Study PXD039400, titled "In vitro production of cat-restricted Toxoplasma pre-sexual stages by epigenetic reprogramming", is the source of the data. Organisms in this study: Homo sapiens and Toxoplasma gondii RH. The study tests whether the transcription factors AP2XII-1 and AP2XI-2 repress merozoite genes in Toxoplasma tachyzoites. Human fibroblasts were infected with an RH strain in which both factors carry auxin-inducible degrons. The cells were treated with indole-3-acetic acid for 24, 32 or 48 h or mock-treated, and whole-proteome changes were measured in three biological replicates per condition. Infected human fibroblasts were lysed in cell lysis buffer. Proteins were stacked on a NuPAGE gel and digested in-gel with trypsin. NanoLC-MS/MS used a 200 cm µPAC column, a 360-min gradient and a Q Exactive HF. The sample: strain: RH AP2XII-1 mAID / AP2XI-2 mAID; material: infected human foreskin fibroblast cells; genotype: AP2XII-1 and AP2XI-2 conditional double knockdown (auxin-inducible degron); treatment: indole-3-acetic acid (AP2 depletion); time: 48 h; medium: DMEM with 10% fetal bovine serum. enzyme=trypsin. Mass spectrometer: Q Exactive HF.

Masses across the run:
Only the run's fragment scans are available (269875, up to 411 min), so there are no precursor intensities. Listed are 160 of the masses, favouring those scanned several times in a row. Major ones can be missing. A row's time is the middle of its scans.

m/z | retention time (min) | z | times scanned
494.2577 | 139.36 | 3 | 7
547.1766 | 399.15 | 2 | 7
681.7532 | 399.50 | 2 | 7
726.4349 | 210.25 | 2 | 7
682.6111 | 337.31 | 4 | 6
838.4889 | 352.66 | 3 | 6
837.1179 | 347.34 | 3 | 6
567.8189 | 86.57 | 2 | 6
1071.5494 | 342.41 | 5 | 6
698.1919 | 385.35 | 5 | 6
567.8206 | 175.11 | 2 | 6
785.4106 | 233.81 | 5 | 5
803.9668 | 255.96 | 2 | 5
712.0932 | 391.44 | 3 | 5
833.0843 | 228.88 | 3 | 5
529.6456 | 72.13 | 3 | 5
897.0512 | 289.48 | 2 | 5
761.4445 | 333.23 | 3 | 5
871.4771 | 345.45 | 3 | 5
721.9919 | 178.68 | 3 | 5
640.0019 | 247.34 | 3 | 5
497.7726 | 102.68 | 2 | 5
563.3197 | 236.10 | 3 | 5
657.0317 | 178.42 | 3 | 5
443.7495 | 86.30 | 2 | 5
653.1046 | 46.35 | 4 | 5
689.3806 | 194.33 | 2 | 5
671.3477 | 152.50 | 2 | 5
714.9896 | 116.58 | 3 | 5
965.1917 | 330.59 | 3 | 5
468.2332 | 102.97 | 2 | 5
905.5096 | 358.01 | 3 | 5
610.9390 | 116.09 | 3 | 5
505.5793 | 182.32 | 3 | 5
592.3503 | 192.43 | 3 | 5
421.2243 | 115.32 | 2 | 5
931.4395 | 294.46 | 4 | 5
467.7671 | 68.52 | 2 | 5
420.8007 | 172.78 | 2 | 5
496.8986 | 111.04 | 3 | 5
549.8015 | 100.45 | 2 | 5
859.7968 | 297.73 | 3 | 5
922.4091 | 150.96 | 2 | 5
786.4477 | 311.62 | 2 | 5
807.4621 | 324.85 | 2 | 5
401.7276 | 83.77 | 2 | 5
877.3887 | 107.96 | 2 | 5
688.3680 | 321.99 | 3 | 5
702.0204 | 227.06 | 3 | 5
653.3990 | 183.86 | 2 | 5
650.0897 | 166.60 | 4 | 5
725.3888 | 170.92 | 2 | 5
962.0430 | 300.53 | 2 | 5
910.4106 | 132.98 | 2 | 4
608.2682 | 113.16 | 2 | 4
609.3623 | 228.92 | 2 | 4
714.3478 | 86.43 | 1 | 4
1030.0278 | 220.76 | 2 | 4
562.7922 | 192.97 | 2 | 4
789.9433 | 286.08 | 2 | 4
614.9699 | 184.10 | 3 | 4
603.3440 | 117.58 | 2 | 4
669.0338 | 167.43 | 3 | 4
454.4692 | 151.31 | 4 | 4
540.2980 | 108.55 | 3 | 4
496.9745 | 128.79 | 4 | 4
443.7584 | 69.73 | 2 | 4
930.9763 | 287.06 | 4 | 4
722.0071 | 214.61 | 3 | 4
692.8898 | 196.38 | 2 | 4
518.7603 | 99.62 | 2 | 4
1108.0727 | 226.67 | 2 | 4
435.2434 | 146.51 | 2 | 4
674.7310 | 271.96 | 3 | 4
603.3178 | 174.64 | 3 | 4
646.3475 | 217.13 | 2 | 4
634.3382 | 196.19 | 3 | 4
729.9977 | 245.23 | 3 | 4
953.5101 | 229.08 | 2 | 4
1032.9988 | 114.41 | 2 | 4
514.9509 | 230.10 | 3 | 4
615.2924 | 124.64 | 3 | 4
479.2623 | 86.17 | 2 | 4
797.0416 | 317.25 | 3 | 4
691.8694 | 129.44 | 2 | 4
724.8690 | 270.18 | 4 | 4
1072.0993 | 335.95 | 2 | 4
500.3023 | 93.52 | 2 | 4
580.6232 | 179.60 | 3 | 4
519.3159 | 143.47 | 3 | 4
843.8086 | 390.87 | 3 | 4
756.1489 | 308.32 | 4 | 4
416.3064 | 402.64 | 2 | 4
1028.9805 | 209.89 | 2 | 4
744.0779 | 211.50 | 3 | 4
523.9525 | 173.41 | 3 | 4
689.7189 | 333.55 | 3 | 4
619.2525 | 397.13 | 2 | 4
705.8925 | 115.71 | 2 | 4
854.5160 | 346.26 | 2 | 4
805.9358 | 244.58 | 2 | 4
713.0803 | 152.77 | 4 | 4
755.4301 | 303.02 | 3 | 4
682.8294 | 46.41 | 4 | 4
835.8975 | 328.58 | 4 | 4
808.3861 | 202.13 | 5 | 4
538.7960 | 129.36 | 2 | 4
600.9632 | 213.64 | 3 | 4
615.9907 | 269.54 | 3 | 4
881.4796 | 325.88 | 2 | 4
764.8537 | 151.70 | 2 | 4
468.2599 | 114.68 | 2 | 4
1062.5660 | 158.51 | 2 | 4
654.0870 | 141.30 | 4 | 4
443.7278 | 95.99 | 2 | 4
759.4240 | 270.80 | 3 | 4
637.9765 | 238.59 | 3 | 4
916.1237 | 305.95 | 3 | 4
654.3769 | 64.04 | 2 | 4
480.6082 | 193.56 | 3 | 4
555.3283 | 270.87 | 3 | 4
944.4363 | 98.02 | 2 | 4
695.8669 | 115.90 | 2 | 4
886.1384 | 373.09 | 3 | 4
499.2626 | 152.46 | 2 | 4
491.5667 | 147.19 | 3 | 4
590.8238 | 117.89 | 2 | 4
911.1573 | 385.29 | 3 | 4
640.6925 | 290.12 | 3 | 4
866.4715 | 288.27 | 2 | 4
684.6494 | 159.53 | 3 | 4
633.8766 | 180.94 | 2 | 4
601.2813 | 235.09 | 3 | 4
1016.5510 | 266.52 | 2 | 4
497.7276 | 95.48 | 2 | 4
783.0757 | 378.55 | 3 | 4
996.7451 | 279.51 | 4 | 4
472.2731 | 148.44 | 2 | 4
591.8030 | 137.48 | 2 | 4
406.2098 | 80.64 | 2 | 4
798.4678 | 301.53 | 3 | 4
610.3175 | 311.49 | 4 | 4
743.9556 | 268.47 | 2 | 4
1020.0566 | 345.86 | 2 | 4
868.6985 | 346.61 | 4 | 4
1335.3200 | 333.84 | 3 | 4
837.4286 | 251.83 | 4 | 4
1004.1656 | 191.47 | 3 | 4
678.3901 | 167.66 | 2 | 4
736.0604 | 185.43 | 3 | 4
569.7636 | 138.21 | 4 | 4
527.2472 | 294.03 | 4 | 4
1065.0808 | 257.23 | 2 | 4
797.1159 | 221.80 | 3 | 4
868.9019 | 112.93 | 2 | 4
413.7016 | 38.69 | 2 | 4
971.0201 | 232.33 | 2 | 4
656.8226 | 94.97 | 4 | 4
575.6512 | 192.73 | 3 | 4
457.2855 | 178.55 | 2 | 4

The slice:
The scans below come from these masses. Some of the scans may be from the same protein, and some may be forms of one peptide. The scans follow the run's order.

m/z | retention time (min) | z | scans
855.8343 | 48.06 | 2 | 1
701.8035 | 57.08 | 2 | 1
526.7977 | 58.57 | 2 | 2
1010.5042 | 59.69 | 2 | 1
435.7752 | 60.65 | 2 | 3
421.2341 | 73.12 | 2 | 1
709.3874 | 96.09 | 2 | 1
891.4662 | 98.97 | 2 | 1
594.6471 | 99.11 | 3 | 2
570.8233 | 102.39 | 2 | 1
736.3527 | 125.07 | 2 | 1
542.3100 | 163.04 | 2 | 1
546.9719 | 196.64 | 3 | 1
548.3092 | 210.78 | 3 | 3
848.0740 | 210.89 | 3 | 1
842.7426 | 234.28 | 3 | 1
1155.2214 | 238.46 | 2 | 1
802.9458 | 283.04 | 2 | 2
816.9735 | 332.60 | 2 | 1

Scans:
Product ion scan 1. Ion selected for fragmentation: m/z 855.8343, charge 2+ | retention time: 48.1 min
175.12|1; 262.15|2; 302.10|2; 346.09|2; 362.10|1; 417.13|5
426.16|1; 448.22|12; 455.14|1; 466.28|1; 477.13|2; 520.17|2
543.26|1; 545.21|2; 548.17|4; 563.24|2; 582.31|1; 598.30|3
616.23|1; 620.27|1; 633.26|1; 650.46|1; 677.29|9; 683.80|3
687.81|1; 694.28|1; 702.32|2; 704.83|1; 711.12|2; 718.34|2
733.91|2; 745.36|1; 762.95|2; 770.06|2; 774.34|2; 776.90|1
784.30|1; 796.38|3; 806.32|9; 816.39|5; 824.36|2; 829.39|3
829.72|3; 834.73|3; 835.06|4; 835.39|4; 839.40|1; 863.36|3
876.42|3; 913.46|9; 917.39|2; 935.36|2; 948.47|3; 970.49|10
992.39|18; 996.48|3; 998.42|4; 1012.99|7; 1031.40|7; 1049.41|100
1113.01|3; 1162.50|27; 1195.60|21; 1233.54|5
What each peak is: y1 = 175.12, y10 = 1049.41, b3 = 302.10, b4 = 417.13, y10-H2O = 1031.40
Hits:
* DEGDKDEGEDGGQSDR at M+2 (prob. 0.55)
Protein: Transmembrane protein (BN1205_033220, A0A0F7US49, Toxoplasma gondii), if the peptide is right

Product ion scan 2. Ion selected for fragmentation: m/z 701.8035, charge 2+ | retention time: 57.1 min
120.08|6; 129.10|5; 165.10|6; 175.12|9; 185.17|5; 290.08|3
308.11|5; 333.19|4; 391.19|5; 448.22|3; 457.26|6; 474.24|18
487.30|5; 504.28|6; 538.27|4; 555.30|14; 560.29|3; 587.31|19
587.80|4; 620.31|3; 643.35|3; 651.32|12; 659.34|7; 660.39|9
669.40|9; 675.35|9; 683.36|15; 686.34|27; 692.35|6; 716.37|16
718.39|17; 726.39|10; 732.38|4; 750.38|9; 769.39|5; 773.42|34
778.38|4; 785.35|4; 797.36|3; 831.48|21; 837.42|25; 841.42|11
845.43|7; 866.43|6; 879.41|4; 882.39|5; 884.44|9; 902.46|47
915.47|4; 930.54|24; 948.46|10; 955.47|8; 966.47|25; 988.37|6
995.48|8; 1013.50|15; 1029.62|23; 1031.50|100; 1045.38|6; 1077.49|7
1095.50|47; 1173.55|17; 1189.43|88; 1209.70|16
What each peak is: y1 = 175.12, y3 = 391.19, y4 = 504.28, y5 = 651.32, y6 = 750.38, y7 = 837.42, y8 = 966.47, y9 = 1095.50, b2 = 308.11, y6-H2O = 732.38, y7-CH4SO = 773.42, y8-CH4SO = 902.46, y8-H2O = 948.46, y9-CH4SO = 1031.50, y9-H2O = 1077.49, imm F = 120.08
Hits:
* FC(cam)EESVM(ox)ISER (prob. 0.99)
Protein: Putative transmembrane protein (BN1205_067575, A0A125YZE9, Toxoplasma gondii)

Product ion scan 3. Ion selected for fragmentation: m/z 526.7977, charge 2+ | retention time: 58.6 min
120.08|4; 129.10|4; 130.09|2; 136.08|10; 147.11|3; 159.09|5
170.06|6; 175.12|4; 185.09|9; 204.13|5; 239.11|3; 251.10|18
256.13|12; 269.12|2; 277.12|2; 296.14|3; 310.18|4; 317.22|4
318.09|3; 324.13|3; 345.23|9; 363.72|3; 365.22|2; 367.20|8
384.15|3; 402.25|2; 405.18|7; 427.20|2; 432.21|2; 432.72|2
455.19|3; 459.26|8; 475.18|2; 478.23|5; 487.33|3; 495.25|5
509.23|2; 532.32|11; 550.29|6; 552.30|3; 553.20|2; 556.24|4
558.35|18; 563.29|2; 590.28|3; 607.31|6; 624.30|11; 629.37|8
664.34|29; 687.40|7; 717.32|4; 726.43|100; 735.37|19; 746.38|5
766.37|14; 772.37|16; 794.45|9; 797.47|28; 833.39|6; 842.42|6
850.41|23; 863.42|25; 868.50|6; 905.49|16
What each peak is: y1 = 175.12, y3 = 345.23, y4 = 402.25, y5 = 459.26, y7 = 629.37, y8 = 726.43, y8(2+) = 363.72, y9 = 797.47, y10 = 868.50, b2 = 185.09, b3 = 256.13, b6 = 495.25
Hits:
* (ac)-AAAAPAVGGGIR (prob. 0.99)
Protein: RuvB-like helicase (BN1205_082720, B9PTV9, Toxoplasma gondii)

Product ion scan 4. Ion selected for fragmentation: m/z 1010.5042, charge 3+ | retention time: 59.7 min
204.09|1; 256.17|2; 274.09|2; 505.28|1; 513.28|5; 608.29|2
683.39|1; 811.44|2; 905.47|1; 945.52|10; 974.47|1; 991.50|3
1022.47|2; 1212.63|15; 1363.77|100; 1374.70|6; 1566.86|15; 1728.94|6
What each peak is: nothing assigned
Hits: no reliable match

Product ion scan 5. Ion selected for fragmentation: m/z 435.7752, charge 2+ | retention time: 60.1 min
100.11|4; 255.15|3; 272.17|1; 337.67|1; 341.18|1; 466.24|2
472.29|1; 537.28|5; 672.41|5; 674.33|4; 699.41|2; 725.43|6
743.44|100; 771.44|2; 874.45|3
What each peak is: y2 = 272.17, y2-NH3 = 255.15
Hits:
* SLATLLPR (prob. 0.40)
Protein: RAP domain-containing protein (TGVEG_320592, V4YNL5, Toxoplasma gondii), if the peptide is right

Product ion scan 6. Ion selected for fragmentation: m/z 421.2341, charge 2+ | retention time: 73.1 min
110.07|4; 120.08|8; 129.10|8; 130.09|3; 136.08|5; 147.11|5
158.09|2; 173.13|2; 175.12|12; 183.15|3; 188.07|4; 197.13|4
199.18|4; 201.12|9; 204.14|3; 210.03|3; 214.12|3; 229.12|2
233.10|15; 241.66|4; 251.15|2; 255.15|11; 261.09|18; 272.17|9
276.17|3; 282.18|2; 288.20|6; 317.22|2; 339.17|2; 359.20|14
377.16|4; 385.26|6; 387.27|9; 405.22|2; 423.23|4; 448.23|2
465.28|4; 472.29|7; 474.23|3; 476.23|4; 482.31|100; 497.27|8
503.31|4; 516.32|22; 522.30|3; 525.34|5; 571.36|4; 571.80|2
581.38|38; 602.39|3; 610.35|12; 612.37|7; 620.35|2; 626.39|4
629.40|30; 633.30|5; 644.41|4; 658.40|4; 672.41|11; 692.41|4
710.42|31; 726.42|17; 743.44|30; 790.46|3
What each peak is: y1 = 175.12, y2 = 272.17, y3 = 385.26, y4 = 482.31, y4(2+) = 241.66, y5 = 581.38, y6 = 710.42, b2 = 261.09, y1-NH3 = 158.09, y2-NH3 = 255.15, y4-NH3 = 465.28, y6-H2O = 692.41, a2 = 233.10, internal-VP = 197.13, internal-EV-CO = 201.12, internal-EV = 229.12
Hits:
* MEVPLPR (prob. 0.99)
Protein: Putative transmembrane protein (BN1205_067575, A0A125YZE9, Toxoplasma gondii)

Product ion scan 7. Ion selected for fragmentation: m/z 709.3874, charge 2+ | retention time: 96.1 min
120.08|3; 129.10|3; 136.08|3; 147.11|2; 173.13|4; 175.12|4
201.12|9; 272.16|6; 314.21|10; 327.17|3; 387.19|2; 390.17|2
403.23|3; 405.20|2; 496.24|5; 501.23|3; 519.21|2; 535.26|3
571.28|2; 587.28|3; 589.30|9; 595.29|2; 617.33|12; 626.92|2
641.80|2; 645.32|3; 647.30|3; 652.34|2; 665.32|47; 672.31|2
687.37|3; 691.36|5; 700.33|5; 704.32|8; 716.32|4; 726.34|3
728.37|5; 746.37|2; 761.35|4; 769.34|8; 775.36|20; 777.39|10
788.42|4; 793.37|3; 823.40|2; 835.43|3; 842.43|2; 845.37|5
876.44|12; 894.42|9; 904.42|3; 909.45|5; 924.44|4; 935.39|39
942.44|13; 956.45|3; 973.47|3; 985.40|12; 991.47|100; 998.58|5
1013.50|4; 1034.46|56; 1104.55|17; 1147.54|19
What each peak is: y1 = 147.11, y3 = 405.20, y5 = 665.32, y6 = 793.37, y7 = 894.42, y8 = 991.47, y8(2+) = 496.24, y9 = 1104.55, b2 = 201.12, b3 = 314.21, y1-H2O = 129.10, y3-H2O = 387.19, y5-H2O = 647.30, y6-H2O = 775.36, a2 = 173.13, internal-PTQ = 327.17, internal-PYE = 390.17, internal-PYEE = 519.21, internal-PTQPY = 587.28, internal-PTQPYE = 716.32, imm Y = 136.08
Hits:
* SLIIPTQPYEEK (prob. 0.99)
Protein: RuvB-like helicase (BN1205_082720, B9PTV9, Toxoplasma gondii)

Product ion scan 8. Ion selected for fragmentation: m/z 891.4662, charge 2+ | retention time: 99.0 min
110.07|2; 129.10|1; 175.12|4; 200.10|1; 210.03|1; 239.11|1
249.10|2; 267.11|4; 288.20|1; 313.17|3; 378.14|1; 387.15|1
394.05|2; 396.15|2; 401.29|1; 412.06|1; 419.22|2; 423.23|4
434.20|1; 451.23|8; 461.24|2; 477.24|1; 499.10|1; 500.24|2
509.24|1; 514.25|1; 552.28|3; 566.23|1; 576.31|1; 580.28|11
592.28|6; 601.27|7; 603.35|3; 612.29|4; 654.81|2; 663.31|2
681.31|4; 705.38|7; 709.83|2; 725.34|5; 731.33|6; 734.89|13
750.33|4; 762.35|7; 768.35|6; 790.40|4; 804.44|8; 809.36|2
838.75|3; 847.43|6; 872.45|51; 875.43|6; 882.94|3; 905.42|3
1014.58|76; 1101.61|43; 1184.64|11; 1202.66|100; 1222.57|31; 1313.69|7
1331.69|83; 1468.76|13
What each peak is: y1 = 175.12, y4 = 461.24, y5 = 592.28, y6 = 705.38, y7 = 804.44, y9 = 1014.58, y10 = 1101.61, y11 = 1202.66, y12 = 1331.69, y13 = 1468.76, y13(2+) = 734.89, b4 = 451.23, b5 = 580.28, b6 = 681.31, b7 = 768.35, y11-H2O = 1184.64, y12-H2O = 1313.69, y14-H2O(2+) = 790.40, y15-NH3(2+) = 847.43, b6-H2O = 663.31, b7-H2O = 750.33, a4 = 423.23, a5 = 552.28, parent-NH3(2+) = 882.94, internal-EH-CO = 239.11, internal-EH-H2O = 249.10, internal-EH = 267.11, internal-EHE-H2O = 378.14, internal-EHE = 396.15, internal-LEHE = 509.24, imm H = 110.07
Hits:
* ALEHETSPIVIMATNR (prob. 0.99)
Protein: RuvB-like helicase (BN1205_082720, B9PTV9, Toxoplasma gondii)

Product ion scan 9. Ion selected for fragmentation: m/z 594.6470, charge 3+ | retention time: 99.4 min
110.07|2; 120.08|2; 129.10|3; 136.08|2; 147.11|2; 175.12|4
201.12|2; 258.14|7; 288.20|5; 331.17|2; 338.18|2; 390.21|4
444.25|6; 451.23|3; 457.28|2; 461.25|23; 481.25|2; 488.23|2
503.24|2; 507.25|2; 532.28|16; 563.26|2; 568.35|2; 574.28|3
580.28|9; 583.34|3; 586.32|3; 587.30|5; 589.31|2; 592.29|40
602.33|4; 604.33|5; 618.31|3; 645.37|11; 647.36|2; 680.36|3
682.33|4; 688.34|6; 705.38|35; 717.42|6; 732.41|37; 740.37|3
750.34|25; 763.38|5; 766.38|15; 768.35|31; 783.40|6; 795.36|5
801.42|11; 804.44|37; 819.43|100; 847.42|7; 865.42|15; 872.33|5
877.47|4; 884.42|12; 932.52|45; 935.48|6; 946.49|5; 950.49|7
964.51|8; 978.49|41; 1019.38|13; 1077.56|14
Same neutral mass as scan 8, in a different charge state and at about the same time. The peaks in common include scan 8's b4, b5, b7, y1, y4, y5, y6 and y7.
What each peak is: y1 = 175.12, y3 = 390.21, y4 = 461.25, y5 = 592.29, y6 = 705.38, y7 = 804.44, b4 = 451.23, b5 = 580.28, b7 = 768.35, b9 = 978.49, b10 = 1077.56, y5-H2O = 574.28, y6-NH3 = 688.34, b7-H2O = 750.34, a9 = 950.49, imm H = 110.07
Hits:
* ALEHETSPIVIMATNR (prob. 0.99)
Protein: RuvB-like helicase (BN1205_082720, B9PTV9, Toxoplasma gondii)
Another precursor seems to contribute: SGILSSIAANTR (2+), giving b3 = 258.14, y5 = 532.28, y6 = 645.37, y7 = 732.41, y8 = 819.43, y9 = 932.52

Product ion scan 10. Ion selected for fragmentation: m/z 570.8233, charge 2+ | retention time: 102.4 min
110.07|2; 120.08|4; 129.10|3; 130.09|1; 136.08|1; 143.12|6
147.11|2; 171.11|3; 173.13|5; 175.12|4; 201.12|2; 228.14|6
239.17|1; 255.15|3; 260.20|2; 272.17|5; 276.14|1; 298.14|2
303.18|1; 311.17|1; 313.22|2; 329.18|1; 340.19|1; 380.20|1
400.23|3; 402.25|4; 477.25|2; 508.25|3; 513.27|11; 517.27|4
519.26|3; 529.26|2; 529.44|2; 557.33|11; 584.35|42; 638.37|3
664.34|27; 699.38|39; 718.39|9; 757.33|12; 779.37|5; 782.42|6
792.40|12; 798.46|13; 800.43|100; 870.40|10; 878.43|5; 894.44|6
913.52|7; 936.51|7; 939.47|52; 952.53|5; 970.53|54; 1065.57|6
What each peak is: y1 = 175.12, y2 = 272.17, y3 = 400.23, y5 = 584.35, y6 = 699.38, y7 = 800.43, y8 = 913.52, y9 = 970.53, b2 = 171.11, b3 = 228.14, y2-NH3 = 255.15, y7-H2O = 782.42, y9-H2O = 952.53, a2 = 143.12
Hits:
* GLGLTDALQPR (prob. 0.99)
Protein: RuvB-like helicase (BN1205_082720, B9PTV9, Toxoplasma gondii)

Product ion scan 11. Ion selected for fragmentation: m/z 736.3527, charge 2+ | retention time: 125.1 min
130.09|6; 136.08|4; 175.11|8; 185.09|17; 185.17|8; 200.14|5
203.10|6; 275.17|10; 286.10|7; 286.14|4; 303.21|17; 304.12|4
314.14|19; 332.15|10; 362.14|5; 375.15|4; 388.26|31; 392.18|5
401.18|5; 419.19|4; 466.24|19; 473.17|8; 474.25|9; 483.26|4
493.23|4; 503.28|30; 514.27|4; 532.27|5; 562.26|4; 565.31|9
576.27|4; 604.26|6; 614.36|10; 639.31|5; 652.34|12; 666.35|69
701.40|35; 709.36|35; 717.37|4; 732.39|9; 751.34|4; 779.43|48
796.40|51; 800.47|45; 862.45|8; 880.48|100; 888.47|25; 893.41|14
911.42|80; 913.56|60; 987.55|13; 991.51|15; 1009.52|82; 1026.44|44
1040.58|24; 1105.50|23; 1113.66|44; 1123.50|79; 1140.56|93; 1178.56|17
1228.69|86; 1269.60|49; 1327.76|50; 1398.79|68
What each peak is: y3 = 275.17, y4 = 388.26, y5 = 503.28, y6 = 666.35, y7 = 779.43, y8 = 880.48, y9 = 1009.52, y10 = 1140.56, y11 = 1269.60, b2 = 203.10, b3 = 332.15, y1-NH3 = 130.09, y2-H2O = 200.14, y9-H2O = 991.51, b2-H2O = 185.09, b3-H2O = 314.14, internal-DLG = 286.14, internal-TEM = 362.14, internal-LYD = 392.18, internal-TLYD = 493.23, imm Y = 136.08
Hits:
* TTEMETLYDLGAK (prob. 0.99)
Protein: RuvB-like helicase (BN1205_082720, B9PTV9, Toxoplasma gondii)

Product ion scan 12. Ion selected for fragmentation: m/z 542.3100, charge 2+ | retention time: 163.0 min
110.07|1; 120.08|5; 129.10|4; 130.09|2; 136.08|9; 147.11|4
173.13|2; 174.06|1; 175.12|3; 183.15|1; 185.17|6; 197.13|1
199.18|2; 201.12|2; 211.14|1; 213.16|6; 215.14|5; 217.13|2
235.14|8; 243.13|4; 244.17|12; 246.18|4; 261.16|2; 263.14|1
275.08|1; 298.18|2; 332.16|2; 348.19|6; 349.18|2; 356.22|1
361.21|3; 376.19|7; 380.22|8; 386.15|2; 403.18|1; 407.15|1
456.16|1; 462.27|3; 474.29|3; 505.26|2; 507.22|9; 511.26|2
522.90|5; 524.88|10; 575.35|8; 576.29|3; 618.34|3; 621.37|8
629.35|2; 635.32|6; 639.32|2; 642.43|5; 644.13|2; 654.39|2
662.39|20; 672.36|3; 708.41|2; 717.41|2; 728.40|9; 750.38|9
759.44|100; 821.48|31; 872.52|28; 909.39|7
What each peak is: y1 = 147.11, y2 = 246.18, y3 = 361.21, y4 = 474.29, y5 = 621.37, y7 = 821.48, b2 = 263.14, y1-H2O = 129.10, y1-NH3 = 130.09, b3-H2O = 332.16, a2 = 235.14, imm F = 120.08, imm Y = 136.08
Hits:
* VYSLFIDVK (prob. 0.99)
Protein: RuvB-like helicase (BN1205_082720, B9PTV9, Toxoplasma gondii)

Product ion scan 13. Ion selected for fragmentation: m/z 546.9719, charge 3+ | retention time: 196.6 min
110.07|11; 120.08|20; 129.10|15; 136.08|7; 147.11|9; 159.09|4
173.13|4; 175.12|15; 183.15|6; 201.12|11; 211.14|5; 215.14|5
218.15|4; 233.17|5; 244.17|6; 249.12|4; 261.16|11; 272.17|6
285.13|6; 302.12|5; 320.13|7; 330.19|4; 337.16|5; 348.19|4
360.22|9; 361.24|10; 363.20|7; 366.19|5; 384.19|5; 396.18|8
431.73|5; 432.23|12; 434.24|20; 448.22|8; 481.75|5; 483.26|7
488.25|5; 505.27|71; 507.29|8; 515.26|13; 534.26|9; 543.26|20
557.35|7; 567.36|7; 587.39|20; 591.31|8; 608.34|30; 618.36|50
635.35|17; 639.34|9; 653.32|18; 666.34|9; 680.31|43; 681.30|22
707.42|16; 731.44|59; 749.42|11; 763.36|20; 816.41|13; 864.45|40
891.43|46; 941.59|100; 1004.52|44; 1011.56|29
What each peak is: y1 = 175.12, y3 = 363.20, y4 = 434.24, y5 = 505.27, y6 = 618.36, y7 = 731.44, y9 = 941.59, y5-NH3 = 488.25, b4-H2O = 396.18, b5-H2O = 543.26, b6-H2O = 680.31, b6-NH3 = 681.30, b8-NH3 = 891.43, b9-NH3 = 1004.52, internal-PL-CO = 183.15, internal-PL = 211.14, internal-LF-CO = 233.17, internal-LF = 261.16, internal-FH = 285.13, imm H = 110.07, imm F = 120.08
Hits:
* QGDLFHPLLLAASTR (prob. 0.99)
Protein: RAP domain-containing protein (TGVEG_320592, V4YNL5, Toxoplasma gondii)

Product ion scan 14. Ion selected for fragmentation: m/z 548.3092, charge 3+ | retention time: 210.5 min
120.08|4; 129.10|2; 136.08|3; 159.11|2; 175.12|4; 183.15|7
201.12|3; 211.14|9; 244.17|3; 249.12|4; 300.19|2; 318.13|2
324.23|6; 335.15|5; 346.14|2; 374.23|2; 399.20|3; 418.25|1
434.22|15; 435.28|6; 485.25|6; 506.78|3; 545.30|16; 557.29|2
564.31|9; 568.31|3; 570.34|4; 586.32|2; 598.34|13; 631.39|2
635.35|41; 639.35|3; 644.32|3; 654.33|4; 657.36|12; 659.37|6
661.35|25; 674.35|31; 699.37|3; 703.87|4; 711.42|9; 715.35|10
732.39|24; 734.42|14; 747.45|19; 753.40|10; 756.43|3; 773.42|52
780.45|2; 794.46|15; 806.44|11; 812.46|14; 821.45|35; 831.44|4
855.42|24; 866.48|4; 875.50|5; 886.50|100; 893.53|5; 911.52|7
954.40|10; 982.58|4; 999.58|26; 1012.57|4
What each peak is: y1 = 175.12, y2 = 335.15, y3 = 434.22, y5 = 661.35, y6 = 732.39, y7 = 831.44, b4 = 485.25, b5 = 598.34, b6 = 711.42, b7 = 812.46, b9 = 982.58, y2-NH3 = 318.13, y5-NH3 = 644.32, y6-NH3 = 715.35, b7-H2O = 794.46, b8-H2O = 893.53, a5 = 570.34, imm Y = 136.08
Hits:
* YALHLITVANLVC(cam)R (prob. 0.99)
Protein: RuvB-like helicase (BN1205_082720, B9PTV9, Toxoplasma gondii)

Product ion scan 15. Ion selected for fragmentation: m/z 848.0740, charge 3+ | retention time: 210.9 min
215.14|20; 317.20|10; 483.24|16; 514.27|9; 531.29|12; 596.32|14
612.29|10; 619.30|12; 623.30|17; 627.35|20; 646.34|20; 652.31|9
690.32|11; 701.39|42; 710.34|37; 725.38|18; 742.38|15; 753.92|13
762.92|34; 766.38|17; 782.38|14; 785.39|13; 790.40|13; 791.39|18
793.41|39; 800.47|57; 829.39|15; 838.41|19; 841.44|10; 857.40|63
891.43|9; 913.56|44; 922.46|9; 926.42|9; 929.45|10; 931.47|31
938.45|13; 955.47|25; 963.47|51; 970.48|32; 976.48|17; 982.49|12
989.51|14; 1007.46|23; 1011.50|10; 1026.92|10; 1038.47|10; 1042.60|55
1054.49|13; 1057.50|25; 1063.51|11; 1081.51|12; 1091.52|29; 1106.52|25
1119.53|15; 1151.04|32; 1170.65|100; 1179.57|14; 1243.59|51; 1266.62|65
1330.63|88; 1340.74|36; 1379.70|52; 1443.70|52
What each peak is: y5 = 623.30, y6 = 710.34, y7 = 857.40, y8 = 970.48, y11 = 1243.59, y12 = 1330.63, y17(2+) = 963.47, y19(2+) = 1057.50, b14 = 1443.70, b20(2+) = 1081.51, y6-CH4SO = 646.34, y7-CH4SO = 793.41, y12-CH4SO = 1266.62, y13-CH4SO = 1379.70, y14-NH3(2+) = 782.38, y17-CH4SO(2+) = 931.47, a2 = 215.14, internal-PFTHI = 596.32
Hits:
* ELGESTPFTHISGSEIFSLEM(ox)SK (prob. 0.90)
Protein: RuvB-like helicase (BN1205_082720, B9PTV9, Toxoplasma gondii)

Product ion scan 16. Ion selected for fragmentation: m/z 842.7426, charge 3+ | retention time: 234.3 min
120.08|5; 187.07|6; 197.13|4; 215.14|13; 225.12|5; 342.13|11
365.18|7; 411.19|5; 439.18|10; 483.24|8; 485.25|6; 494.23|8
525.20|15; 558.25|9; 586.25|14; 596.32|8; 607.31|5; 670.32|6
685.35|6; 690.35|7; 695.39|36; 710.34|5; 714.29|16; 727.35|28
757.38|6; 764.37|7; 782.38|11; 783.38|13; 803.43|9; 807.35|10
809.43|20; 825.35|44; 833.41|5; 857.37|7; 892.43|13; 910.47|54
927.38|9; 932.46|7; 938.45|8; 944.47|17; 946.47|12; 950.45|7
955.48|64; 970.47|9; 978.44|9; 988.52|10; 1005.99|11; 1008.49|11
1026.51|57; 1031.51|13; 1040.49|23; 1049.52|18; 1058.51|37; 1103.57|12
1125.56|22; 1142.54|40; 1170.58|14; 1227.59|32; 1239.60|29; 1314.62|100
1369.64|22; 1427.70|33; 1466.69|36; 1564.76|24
Relative to scan 15, the neutral mass is about 15.99 Da lighter. Shifted by that mass, divided by the ion's charge: that scan's y5 to 607.31, y11 to 1227.59, y12 to 1314.62, y17(2+) to 955.48, y19(2+) to 1049.52.
What each peak is: y3 = 365.18, y4 = 494.23, y5 = 607.31, y10 = 1170.58, y11 = 1227.59, y12 = 1314.62, y13 = 1427.70, y14 = 1564.76, y15(2+) = 833.41, y17(2+) = 955.48, y18(2+) = 1005.99, y19(2+) = 1049.52, y21(2+) = 1142.54, y17-H2O(2+) = 946.47, y19-H2O(2+) = 1040.49, b2-H2O = 225.12, b4-H2O = 411.19, a2 = 215.14, internal-PFTH = 483.24, internal-PFTHI = 596.32, imm F = 120.08
Hits:
* ELGESTPFTHISGSEIFSLEMSK (prob. 0.99)
Protein: RuvB-like helicase (BN1205_082720, B9PTV9, Toxoplasma gondii)
Another precursor seems to contribute: QPVFPPDEFPEDVDTNPIYFR (3+), giving y3 = 485.25, y5 = 695.39, y6 = 809.43, y10 = 1239.60

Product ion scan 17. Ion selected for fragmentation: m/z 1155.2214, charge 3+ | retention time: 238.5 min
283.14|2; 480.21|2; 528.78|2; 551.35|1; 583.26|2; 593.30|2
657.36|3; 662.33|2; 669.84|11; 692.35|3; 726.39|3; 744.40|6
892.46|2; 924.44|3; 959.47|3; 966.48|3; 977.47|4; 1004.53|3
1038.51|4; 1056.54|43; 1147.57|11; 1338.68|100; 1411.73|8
What each peak is: y6 = 657.36, y7 = 744.40, y9 = 959.47, y10 = 1056.54, y10(2+) = 528.78, y14 = 1338.68, y14(2+) = 669.84, y15(2+) = 726.39, b4 = 480.21, b5 = 593.30, b6 = 692.35, y20-NH3(2+) = 1038.51, internal-PGGA = 283.14
Hits:
* STQYLVEYQQEFMFSELPGGAPSQSPSQAVR at M+2 (prob. 0.85)
Protein: RuvB-like helicase (BN1205_082720, B9PTV9, Toxoplasma gondii)

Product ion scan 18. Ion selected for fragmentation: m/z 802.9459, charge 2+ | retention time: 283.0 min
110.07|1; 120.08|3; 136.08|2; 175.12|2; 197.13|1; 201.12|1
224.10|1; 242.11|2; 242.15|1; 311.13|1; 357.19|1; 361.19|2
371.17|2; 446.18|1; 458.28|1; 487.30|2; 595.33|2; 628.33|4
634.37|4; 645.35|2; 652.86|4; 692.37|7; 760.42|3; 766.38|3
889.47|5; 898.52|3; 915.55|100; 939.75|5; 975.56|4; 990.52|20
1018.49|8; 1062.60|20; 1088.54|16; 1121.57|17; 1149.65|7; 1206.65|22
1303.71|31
What each peak is: y1 = 175.12, y5 = 487.30, y6 = 634.37, y9 = 915.55, y9(2+) = 458.28, y10 = 1062.60, y11 = 1149.65, y12 = 1206.65, y13 = 1303.71, y9-NH3 = 898.52, y12-NH3(2+) = 595.33, b2-H2O = 197.13, internal-SPG-H2O = 224.10, internal-SPG = 242.11, internal-ALG = 242.15, imm F = 120.08
Hits:
* LTSPGSFPALFAALGR (prob. 0.99)
Protein: RAP domain-containing protein (TGVEG_320592, V4YNL5, Toxoplasma gondii)

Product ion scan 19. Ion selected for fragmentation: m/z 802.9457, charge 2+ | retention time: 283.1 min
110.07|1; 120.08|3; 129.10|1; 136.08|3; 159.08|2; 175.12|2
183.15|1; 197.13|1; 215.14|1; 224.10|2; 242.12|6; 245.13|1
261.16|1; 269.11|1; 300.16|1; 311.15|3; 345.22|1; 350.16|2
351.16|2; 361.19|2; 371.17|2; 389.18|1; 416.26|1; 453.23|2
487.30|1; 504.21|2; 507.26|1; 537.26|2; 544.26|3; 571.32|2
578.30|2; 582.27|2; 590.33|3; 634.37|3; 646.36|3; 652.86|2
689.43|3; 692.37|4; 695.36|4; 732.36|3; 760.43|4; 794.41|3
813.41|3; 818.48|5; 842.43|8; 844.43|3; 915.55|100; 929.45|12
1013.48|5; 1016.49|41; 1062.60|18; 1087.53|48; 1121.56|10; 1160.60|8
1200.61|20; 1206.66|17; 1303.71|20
Same precursor as scan 18 and at about the same time. Recurring here: scan 18's y1, y5, y6, y9, y10, y12 and y13.
What each peak is: y1 = 175.12, y3 = 345.22, y4 = 416.26, y5 = 487.30, y6 = 634.37, y8 = 818.48, y9 = 915.55, y10 = 1062.60, y12 = 1206.66, y13 = 1303.71, b2 = 215.14, b2-H2O = 197.13, internal-FP = 245.13, internal-LF = 261.16, internal-PGSF = 389.18, internal-PALFAA = 571.32, imm F = 120.08
Hits:
* LTSPGSFPALFAALGR (prob. 0.99)
Protein: RAP domain-containing protein (TGVEG_320592, V4YNL5, Toxoplasma gondii)

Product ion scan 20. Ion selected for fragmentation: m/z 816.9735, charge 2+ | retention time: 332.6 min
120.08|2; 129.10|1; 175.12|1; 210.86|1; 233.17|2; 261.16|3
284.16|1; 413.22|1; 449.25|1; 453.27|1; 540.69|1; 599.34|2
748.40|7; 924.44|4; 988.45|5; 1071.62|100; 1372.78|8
What each peak is: y1 = 175.12, y6 = 748.40, y9 = 1071.62, y12 = 1372.78, b2 = 261.16, b4 = 449.25, a2 = 233.17, imm F = 120.08
Hits:
* FLTSLPLLPFELSR (prob. 0.90)
Protein: Transmembrane protein (BN1205_033220, A0A0F7US49, Toxoplasma gondii)

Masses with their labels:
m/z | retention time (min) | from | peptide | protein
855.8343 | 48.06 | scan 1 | DEGDKDEGEDGGQSDR at M+2 (uncertain) | Transmembrane protein (A0A0F7US49), if the peptide is right
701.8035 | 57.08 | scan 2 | FC(cam)EESVM(ox)ISER | Putative transmembrane protein (A0A125YZE9)
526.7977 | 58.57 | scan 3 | (ac)-AAAAPAVGGGIR | RuvB-like helicase (B9PTV9)
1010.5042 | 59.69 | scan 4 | unassigned | -
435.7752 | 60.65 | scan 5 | SLATLLPR (only a guess) | RAP domain-containing protein (V4YNL5), if the peptide is right
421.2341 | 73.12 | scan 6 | MEVPLPR | Putative transmembrane protein (A0A125YZE9)
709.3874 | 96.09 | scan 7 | SLIIPTQPYEEK | RuvB-like helicase (B9PTV9)
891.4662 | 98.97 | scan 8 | ALEHETSPIVIMATNR | RuvB-like helicase (B9PTV9)
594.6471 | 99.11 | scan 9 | ALEHETSPIVIMATNR | RuvB-like helicase (B9PTV9)
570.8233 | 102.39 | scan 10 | GLGLTDALQPR | RuvB-like helicase (B9PTV9)
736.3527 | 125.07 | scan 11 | TTEMETLYDLGAK | RuvB-like helicase (B9PTV9)
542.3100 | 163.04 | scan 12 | VYSLFIDVK | RuvB-like helicase (B9PTV9)
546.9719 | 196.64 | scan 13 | QGDLFHPLLLAASTR | RAP domain-containing protein (V4YNL5)
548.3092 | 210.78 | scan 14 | YALHLITVANLVC(cam)R | RuvB-like helicase (B9PTV9)
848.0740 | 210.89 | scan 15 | ELGESTPFTHISGSEIFSLEM(ox)SK | RuvB-like helicase (B9PTV9)
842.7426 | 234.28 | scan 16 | ELGESTPFTHISGSEIFSLEMSK | RuvB-like helicase (B9PTV9)
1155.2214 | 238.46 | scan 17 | STQYLVEYQQEFMFSELPGGAPSQSPSQAVR at M+2 | RuvB-like helicase (B9PTV9)
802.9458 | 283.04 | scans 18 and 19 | LTSPGSFPALFAALGR | RAP domain-containing protein (V4YNL5)
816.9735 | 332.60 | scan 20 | FLTSLPLLPFELSR | Transmembrane protein (A0A0F7US49)

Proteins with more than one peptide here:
- Scans 2 and 6: 2 peptides of Putative transmembrane protein (BN1205_067575, A0A125YZE9, Toxoplasma gondii). These scans cover residues 9-15 and 60-70 of its 92 residues.
- Scans 3, 7, 8, 9, 10, 11, 12, 14, 15, 16 and 17: 9 peptides of RuvB-like helicase (BN1205_082720, B9PTV9, Toxoplasma gondii). These scans cover residues 2-13, 34-44, 97-119, 173-185, 323-338, 362-373, 409-422, 437-445 and 447-477 of its 508 residues.
- Scans 13, 18 and 19: 2 peptides of RAP domain-containing protein (TGVEG_320592, V4YNL5, Toxoplasma gondii). These scans cover residues 284-299 and 1249-1263 of its 2072 residues. Scan 5 may belong here too.